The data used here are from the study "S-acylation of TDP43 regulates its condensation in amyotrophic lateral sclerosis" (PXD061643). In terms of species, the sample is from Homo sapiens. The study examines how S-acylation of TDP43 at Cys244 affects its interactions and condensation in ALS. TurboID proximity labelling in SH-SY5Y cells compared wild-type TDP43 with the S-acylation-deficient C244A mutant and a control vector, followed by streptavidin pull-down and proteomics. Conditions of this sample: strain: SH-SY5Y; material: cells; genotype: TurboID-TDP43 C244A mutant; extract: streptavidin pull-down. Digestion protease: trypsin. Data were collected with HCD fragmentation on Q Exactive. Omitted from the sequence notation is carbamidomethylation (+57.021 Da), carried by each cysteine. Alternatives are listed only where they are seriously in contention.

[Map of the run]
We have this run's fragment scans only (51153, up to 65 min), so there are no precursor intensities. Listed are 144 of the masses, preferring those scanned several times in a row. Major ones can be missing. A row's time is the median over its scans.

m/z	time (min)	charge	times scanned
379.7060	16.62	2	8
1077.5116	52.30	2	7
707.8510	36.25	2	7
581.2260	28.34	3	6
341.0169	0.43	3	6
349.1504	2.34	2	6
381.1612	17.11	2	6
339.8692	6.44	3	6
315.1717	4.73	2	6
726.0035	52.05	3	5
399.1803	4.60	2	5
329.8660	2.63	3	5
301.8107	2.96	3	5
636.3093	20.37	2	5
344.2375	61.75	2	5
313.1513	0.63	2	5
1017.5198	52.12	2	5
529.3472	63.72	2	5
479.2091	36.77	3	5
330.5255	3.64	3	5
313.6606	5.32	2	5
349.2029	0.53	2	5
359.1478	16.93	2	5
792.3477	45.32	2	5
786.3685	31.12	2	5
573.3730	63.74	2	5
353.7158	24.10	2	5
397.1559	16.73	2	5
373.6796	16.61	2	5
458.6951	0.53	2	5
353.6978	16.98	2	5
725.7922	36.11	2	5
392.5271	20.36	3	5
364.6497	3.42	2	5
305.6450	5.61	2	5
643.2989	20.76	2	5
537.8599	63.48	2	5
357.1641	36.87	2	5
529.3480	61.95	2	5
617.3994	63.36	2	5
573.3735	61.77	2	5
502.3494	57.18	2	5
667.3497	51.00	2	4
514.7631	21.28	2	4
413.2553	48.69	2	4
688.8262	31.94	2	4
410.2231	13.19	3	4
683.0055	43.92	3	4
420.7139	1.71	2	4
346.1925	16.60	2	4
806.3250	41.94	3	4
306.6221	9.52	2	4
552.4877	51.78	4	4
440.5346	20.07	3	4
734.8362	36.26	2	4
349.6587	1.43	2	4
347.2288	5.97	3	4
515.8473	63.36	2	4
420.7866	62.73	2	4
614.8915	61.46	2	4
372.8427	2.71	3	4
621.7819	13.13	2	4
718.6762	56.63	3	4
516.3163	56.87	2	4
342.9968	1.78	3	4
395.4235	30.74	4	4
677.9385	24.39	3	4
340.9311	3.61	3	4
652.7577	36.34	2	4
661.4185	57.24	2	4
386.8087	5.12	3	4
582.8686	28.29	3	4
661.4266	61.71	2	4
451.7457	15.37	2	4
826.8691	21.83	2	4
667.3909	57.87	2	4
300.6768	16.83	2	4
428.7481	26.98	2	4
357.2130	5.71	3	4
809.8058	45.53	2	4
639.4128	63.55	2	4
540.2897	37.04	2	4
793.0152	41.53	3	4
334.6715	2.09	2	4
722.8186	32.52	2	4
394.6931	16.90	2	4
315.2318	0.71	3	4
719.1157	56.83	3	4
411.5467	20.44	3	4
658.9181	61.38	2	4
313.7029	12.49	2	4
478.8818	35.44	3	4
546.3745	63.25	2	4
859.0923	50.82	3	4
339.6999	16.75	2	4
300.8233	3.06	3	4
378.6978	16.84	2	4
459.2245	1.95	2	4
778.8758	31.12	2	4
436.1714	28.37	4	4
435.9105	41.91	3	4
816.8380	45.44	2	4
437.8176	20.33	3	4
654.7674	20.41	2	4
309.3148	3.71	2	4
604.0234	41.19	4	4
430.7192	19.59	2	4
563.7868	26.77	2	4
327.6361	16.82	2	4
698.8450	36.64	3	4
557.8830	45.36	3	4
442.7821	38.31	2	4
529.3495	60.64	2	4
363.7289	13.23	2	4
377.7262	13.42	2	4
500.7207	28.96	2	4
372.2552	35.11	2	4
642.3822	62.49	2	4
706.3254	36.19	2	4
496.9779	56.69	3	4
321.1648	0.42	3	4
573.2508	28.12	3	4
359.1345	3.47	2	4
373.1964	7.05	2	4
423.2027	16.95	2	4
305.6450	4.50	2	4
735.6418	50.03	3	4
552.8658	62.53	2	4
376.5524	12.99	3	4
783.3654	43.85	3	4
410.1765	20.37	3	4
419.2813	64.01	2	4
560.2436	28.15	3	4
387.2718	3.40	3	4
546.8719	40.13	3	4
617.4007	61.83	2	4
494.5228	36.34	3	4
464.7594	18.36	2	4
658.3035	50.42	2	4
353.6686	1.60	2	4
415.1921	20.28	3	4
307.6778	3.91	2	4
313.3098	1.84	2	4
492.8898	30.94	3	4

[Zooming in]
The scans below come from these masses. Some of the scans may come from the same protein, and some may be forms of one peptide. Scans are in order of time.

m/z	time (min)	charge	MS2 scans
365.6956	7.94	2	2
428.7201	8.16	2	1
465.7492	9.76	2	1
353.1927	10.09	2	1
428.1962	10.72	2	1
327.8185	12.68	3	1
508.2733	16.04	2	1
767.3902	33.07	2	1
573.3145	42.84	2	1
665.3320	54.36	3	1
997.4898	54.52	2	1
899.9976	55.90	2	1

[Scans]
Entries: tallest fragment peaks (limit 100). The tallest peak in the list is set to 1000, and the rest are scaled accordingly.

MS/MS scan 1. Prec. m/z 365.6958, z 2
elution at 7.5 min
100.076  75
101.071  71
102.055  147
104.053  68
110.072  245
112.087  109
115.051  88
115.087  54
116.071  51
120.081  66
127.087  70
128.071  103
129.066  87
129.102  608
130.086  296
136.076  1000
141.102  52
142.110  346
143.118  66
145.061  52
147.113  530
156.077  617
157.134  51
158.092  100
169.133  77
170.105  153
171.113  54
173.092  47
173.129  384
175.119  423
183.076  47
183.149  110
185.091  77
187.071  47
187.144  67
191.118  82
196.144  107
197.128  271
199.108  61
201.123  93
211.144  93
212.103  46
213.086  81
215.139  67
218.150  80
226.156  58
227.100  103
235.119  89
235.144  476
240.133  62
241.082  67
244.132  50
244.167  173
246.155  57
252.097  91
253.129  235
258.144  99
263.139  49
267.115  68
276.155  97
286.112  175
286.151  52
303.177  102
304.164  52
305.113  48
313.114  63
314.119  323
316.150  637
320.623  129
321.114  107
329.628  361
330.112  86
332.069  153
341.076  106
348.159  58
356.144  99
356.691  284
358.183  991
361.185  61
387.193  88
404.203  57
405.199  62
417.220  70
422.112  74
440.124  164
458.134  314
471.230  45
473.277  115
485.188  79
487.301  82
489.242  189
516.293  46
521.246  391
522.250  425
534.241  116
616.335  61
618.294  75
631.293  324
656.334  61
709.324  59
Fragment assignments:
175.119,y(1)+
246.155,y(2)+
303.177,y(3)+
489.242,y(5)+
158.092,y(1)-NH3+
286.151,y(3)-NH3+
471.230,y(5)-H2O+
101.071,a(1)+
356.691,precursor-H2O++
102.055,imm(E)
112.087,imm(R-NH3)
Candidate: QLEGGAR
Confidence: low

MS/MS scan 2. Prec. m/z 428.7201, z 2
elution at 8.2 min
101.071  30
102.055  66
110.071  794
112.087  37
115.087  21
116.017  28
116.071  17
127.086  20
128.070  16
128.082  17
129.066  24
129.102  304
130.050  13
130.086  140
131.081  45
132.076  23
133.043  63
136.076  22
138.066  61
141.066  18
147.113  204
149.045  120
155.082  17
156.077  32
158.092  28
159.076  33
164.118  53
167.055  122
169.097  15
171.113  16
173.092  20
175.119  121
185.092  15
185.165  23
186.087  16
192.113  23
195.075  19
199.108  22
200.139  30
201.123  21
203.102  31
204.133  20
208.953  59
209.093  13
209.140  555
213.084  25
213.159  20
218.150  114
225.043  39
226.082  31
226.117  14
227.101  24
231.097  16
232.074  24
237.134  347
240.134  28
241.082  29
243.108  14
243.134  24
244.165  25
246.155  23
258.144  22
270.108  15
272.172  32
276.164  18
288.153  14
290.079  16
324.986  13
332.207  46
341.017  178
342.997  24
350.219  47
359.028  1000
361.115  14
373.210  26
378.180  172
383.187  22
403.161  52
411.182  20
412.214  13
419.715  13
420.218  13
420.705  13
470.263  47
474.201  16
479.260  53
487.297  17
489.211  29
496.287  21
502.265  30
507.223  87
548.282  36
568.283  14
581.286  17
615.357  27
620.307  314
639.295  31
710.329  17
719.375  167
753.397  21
Fragment assignments:
147.113,y(1)+
218.150,y(2)+
378.180,y(3)+
507.223,y(4)+
620.307,y(5)+
719.375,y(6)+
237.134,b(2)+
350.219,b(3)+
479.260,b(4)+
240.134,b(4)++
639.295,b(5)+
710.329,b(6)+
129.102,y(1)-H2O+
130.086,y(1)-NH3+
200.139,y(2)-H2O+
201.123,y(2)-NH3+
489.211,y(4)-H2O+
332.207,b(3)-H2O+
209.140,a(2)+
419.715,precursor-H2O++
185.165,int VI-CO
213.159,int VI
232.074,int CA
243.134,int IE
290.079,int EC
361.115,int ECA
403.161,int IEC
474.201,int IECA
102.055,imm(E)
110.071,imm(H)
133.043,imm(C(cam))
420.218,precursor-H2O++ 13C
Candidate: HVIECAK
Confidence: high

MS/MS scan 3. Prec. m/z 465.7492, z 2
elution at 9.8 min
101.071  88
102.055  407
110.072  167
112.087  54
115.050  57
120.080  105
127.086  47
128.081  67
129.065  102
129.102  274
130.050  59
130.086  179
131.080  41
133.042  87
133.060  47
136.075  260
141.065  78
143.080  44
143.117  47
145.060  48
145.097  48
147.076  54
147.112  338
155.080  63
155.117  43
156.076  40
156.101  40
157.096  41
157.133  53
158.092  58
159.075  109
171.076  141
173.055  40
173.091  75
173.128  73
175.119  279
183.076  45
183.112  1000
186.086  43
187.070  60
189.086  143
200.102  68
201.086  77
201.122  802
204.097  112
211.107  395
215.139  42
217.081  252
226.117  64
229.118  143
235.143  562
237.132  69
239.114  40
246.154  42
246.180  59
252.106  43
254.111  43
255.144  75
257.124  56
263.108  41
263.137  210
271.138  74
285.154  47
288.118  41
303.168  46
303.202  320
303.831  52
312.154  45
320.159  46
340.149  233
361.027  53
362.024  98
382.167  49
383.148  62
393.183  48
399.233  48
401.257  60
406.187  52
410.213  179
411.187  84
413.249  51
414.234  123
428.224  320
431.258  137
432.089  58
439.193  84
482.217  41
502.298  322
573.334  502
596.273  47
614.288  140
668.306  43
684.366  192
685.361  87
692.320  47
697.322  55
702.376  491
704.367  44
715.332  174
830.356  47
Fragment assignments:
147.112,y(1)+
246.180,y(2)+
303.202,y(3)+
431.258,y(4)+
502.298,y(5)+
573.334,y(6)+
702.376,y(7)+
229.118,b(2)+
129.102,y(1)-H2O+
130.086,y(1)-NH3+
413.249,y(4)-H2O+
414.234,y(4)-NH3+
684.366,y(7)-H2O+
211.107,b(2)-H2O+
340.149,b(3)-H2O+
411.187,b(4)-H2O+
102.055,a(1)+
201.122,a(2)+
257.124,int AQG
271.138,int AAQ
285.154,int QGV
101.071,imm(Q)
Candidate: EVEAAQGVK
Confidence: high

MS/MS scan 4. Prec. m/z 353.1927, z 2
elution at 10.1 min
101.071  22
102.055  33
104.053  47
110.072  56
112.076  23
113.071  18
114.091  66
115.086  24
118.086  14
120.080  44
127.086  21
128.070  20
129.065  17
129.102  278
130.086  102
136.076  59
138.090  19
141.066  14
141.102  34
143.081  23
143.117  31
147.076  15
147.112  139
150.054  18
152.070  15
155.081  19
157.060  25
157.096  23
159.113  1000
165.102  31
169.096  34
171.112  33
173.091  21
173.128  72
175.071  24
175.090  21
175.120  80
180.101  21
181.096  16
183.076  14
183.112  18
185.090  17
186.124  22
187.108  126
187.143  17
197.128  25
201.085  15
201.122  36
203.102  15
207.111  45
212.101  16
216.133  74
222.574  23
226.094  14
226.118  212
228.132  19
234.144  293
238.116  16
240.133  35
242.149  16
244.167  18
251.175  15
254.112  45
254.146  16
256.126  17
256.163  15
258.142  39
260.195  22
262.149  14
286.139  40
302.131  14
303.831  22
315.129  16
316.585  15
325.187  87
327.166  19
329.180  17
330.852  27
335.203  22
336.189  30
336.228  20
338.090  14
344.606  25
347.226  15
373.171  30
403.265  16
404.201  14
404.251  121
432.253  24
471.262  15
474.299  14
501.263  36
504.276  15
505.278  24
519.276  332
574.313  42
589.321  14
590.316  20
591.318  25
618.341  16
Fragment assignments:
147.112,y(1)+
234.144,y(2)+
347.226,y(3)+
404.251,y(4)+
519.276,y(5)+
618.341,y(6)+
187.108,b(2)+
302.131,b(3)+
129.102,y(1)-H2O+
130.086,y(1)-NH3+
216.133,y(2)-H2O+
501.263,y(5)-H2O+
169.096,b(2)-H2O+
159.113,a(2)+
143.117,int GI-CO
171.112,int GI
173.128,int IS-CO
183.112,int IS-H2O
201.122,int IS
240.133,int GIS-H2O
258.142,int GIS
286.139,int DGI
373.171,int DGIS
Candidate: SVDGISK
Confidence: high

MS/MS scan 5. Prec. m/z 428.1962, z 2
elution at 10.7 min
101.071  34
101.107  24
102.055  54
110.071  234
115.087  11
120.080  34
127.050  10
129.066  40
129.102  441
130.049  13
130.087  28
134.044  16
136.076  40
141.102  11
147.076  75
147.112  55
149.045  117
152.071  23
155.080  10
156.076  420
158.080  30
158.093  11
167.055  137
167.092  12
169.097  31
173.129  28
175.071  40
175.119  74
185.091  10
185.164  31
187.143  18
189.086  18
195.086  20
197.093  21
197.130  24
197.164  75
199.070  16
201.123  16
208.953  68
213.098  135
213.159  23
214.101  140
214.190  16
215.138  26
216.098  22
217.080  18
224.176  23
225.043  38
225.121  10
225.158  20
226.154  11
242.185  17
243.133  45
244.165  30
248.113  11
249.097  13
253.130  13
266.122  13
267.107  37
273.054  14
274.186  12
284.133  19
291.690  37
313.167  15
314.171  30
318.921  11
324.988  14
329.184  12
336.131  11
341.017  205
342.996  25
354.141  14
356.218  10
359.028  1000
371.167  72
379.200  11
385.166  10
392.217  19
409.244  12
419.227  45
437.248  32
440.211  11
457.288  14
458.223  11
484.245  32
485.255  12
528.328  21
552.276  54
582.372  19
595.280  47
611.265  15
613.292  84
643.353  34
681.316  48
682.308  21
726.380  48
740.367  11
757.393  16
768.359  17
Fragment assignments:
175.119,y(1)+
274.186,y(2)+
437.248,y(3)+
552.276,y(4)+
681.316,y(5)+
768.359,y(6)+
175.071,b(2)+
158.093,y(1)-NH3+
147.076,a(2)+
102.055,imm(E)
136.076,imm(Y)
Candidate: SSEDYVR
Confidence: fairly high

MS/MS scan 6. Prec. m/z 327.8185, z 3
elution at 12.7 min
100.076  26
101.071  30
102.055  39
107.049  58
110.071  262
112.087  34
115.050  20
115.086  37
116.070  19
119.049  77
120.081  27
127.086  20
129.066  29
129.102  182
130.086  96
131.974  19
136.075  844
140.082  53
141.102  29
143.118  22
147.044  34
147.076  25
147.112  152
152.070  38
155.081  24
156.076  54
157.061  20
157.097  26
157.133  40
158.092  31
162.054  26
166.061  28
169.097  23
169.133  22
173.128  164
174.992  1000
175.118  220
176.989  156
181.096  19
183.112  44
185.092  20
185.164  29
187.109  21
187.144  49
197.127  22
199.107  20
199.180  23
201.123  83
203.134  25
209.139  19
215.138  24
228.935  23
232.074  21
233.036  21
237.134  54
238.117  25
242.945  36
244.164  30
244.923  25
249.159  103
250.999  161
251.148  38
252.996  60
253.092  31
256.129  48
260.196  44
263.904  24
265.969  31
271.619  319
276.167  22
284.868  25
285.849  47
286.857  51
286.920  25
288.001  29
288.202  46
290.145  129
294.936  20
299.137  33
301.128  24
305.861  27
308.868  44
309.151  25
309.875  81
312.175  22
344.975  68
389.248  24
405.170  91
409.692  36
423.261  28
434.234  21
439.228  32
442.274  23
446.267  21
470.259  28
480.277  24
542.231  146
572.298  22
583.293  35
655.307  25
Fragment assignments:
175.118,y(1)+
290.145,y(2)+
405.170,y(3)+
542.231,y(4)+
271.619,y(4)++
655.307,y(5)+
409.692,y(6)++
158.092,y(1)-NH3+
299.137,a(2)+
110.071,imm(H)
112.087,imm(R-NH3)
136.075,imm(Y)
Candidate: YYLHDDR
Confidence: high

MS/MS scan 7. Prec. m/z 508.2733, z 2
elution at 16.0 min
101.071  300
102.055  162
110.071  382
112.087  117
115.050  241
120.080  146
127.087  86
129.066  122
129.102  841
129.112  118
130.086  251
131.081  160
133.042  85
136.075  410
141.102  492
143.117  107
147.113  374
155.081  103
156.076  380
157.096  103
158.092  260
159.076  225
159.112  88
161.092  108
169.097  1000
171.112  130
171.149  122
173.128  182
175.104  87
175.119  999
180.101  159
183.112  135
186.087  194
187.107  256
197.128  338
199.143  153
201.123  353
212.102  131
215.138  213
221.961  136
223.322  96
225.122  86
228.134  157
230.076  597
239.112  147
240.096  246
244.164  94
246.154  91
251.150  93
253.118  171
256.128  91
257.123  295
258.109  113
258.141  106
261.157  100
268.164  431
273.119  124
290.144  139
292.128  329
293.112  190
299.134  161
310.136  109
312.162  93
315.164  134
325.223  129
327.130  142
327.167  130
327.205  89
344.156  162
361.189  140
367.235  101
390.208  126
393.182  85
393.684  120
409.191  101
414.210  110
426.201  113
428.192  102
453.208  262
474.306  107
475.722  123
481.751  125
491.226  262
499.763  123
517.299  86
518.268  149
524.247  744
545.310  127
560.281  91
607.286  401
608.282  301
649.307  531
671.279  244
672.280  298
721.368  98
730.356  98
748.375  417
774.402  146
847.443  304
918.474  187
Fragment assignments:
175.119,y(1)+
246.154,y(2)+
390.208,y(4)+
518.268,y(5)+
649.307,y(6)+
748.375,y(7)+
847.443,y(8)+
918.474,y(9)+
169.097,b(2)+
268.164,b(3)+
367.235,b(4)+
158.092,y(1)-NH3+
730.356,y(7)-H2O+
141.102,a(2)+
499.763,precursor-NH3++
273.119,int QGS
344.156,int QGSA
101.071,imm(Q)
112.087,imm(R-NH3)
129.112,imm(R)
Candidate: PAVVMQGSAR
Confidence: high

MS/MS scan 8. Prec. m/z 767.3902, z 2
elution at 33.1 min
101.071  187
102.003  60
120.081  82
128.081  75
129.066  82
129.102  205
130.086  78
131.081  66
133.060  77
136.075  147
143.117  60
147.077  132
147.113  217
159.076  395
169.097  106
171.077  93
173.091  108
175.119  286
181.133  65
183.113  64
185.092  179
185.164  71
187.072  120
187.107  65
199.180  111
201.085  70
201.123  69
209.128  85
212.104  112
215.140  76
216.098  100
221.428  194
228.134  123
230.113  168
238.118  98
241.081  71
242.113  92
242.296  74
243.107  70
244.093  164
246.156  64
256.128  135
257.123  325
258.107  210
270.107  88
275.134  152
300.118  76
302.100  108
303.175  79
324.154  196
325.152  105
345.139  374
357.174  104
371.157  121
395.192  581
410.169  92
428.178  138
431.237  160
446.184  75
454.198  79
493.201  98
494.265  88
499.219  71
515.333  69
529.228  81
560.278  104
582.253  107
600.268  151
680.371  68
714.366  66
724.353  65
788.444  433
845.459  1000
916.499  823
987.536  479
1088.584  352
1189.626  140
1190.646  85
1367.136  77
Fragment assignments:
175.119,y(1)+
303.175,y(2)+
431.237,y(3)+
788.444,y(6)+
845.459,y(7)+
916.499,y(8)+
987.536,y(9)+
494.265,y(9)++
1088.584,y(10)+
1189.626,y(11)+
159.076,b(2)+
230.113,b(3)+
345.139,b(4)+
446.184,b(5)+
212.104,b(3)-H2O+
428.178,b(5)-H2O+
529.228,b(6)-H2O+
600.268,b(7)-H2O+
131.081,a(2)+
129.066,int GA
173.091,int TA
187.072,int AD
244.093,int GAD
257.123,int QQ
101.071,imm(Q)
120.081,imm(F)
Candidate: TGADTTAAGPLFQQR
Confidence: high

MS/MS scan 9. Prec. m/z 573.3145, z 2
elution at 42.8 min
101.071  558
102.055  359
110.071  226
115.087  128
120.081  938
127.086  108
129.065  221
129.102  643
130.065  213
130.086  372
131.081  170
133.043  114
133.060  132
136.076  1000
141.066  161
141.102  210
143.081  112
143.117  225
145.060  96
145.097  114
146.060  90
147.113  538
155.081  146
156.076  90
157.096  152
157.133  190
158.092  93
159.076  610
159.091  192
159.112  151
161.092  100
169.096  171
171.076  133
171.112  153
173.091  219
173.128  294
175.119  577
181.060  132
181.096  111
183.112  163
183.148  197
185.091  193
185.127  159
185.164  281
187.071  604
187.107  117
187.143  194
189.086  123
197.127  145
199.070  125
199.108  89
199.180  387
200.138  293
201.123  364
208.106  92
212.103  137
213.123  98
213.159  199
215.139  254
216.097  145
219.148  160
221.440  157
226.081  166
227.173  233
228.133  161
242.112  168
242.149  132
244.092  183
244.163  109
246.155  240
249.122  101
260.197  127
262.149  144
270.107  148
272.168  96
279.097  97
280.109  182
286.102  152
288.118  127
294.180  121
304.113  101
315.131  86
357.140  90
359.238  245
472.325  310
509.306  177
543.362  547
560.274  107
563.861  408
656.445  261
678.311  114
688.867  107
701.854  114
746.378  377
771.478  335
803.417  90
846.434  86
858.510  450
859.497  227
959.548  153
Fragment assignments:
175.119,y(1)+
246.155,y(2)+
359.238,y(3)+
472.325,y(4)+
543.362,y(5)+
656.445,y(6)+
771.478,y(7)+
858.510,y(8)+
959.548,y(9)+
187.071,b(2)+
288.118,b(3)+
158.092,y(1)-NH3+
270.107,b(3)-H2O+
357.140,b(4)-H2O+
159.076,a(2)+
286.102,int TSD-H2O
304.113,int TSD
Candidate: DATSDLAIIAR
Confidence: high

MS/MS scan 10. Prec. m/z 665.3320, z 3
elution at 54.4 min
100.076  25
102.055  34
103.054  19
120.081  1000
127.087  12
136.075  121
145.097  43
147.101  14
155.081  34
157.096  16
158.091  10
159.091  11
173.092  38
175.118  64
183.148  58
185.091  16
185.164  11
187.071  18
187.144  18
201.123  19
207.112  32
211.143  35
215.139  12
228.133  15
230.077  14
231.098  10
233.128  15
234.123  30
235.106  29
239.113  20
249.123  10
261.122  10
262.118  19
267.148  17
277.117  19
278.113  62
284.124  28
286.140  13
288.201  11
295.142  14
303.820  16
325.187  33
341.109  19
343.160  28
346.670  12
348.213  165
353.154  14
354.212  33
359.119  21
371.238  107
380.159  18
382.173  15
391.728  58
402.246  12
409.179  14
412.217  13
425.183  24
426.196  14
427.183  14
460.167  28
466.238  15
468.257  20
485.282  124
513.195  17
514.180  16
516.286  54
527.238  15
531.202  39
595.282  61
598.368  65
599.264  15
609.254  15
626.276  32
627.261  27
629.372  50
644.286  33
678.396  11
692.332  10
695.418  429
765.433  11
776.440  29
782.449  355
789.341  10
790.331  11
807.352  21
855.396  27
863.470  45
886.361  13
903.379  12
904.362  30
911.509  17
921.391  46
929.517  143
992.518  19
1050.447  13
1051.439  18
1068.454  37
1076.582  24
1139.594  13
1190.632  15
Fragment assignments:
175.118,y(1)+
288.201,y(2)+
402.246,y(3)+
516.286,y(4)+
629.372,y(5)+
776.440,y(6)+
863.470,y(7)+
992.518,y(8)+
239.113,b(2)+
353.154,b(3)+
466.238,b(4)+
595.282,b(5)+
692.332,b(6)+
346.670,b(6)++
855.396,b(7)+
158.091,y(1)-NH3+
102.055,imm(E)
120.081,imm(F)
136.075,imm(Y)
Candidate: THNLEPYFESFINNLR
Confidence: high
Apparently also in the isolation window: ATENDIYNFFSPLNPVR, charge 3, m/z 666.33; its peaks: b(2)+ 173.092, y(3)+ 371.238, y(4)+ 485.282, b(5)+ 531.202, y(5)+ 598.368, b(6)+ 644.286, y(6)+ 695.418, y(7)+ 782.449, b(7)+ 807.352, b(8)+ 921.391, y(8)+ 929.517, b(9)+ 1068.454, y(9)+ 1076.582, y(10)+ 1190.632

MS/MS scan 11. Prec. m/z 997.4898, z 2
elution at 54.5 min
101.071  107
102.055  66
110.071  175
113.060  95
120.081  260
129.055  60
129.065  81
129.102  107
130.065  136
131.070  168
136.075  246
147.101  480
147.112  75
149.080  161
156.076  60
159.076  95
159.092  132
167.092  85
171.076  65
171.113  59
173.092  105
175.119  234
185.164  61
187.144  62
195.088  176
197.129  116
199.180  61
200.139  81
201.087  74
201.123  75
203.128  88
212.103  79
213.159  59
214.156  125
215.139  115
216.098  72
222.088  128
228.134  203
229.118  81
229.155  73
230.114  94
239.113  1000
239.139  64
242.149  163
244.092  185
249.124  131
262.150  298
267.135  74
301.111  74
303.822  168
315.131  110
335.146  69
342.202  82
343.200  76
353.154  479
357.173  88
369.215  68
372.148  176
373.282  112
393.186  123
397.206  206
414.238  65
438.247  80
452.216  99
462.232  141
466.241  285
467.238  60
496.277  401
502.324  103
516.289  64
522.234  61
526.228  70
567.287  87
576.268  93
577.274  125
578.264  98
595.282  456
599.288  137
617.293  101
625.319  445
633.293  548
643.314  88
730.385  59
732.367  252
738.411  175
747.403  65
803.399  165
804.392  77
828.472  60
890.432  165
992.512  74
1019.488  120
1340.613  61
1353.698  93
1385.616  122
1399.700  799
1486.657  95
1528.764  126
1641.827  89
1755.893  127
The same neutral mass as scan 10, in a different charge state and at about the same time. Recurring here: scan 10's b(2)+, b(3)+, b(4)+, b(5)+, y(1)+, y(4)+ and y(8)+.
Fragment assignments:
175.119,y(1)+
516.289,y(4)+
992.512,y(8)+
1399.700,y(11)+
1641.827,y(13)+
239.113,b(2)+
353.154,b(3)+
466.241,b(4)+
595.282,b(5)+
643.314,y(10)-NH3++
335.146,b(3)-H2O+
577.274,b(5)-H2O+
578.264,b(5)-NH3+
438.247,a(4)+
567.287,a(5)+
462.232,int SFIN
102.055,imm(E)
110.071,imm(H)
120.081,imm(F)
136.075,imm(Y)
Candidate: THNLEPYFESFINNLR
Confidence: fairly high

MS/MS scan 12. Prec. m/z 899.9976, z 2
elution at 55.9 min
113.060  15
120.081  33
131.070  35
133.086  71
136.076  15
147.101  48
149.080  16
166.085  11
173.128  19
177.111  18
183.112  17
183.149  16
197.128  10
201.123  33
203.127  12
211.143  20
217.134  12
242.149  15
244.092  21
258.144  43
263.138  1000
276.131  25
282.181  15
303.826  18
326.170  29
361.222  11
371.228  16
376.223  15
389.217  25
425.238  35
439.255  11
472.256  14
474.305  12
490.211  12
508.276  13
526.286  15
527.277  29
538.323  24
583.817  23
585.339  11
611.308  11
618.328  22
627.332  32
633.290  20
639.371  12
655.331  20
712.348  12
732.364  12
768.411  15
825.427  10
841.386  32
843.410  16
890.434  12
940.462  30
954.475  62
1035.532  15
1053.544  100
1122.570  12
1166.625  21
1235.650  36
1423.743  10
Fragment assignments:
166.085,y(1)+
263.138,y(2)+
376.223,y(3)+
211.143,b(2)+
439.255,b(4)+
538.323,b(5)+
639.371,b(6)+
768.411,b(7)+
825.427,b(8)+
954.475,b(9)+
1053.544,b(10)+
1166.625,b(11)+
1423.743,b(14)+
1035.532,b(10)-H2O+
1235.650,b(12)-H2O+
183.149,a(2)+
173.128,int VT-CO
183.112,int VT-H2O
201.123,int VT
258.144,int SLG
326.170,int PID
371.228,int ISLG
425.238,int PIDV
526.286,int PIDVT
655.331,int PIDVTE
120.081,imm(F)
Candidate: LPIDVTEGEVISLGLPF
Confidence: high

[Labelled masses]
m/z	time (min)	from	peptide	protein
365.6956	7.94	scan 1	QLEGGAR (uncertain)	-
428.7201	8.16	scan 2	HVIECAK	MSH2
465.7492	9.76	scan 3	EVEAAQGVK	EIF5B
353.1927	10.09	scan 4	SVDGISK	PPP1R10
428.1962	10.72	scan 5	SSEDYVR	DHX38
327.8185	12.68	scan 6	YYLHDDR	THRAP3
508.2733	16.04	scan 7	PAVVMQGSAR	POLR2A
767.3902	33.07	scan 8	TGADTTAAGPLFQQR	PQBP1
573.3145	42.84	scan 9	DATSDLAIIAR	DHX38
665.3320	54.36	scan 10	THNLEPYFESFINNLR	KRT1 (or a close relative), a contaminant
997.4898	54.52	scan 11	THNLEPYFESFINNLR	KRT1 (or a close relative), a contaminant
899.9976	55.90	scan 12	LPIDVTEGEVISLGLPF	PTBP1

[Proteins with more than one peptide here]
- Scans 5 and 9: 2 peptides of Pre-mRNA-splicing factor ATP-dependent RNA helicase PRP16 (DHX38, Q92620). These scans cover residues 343-349 and 435-445 of its 1227 residues.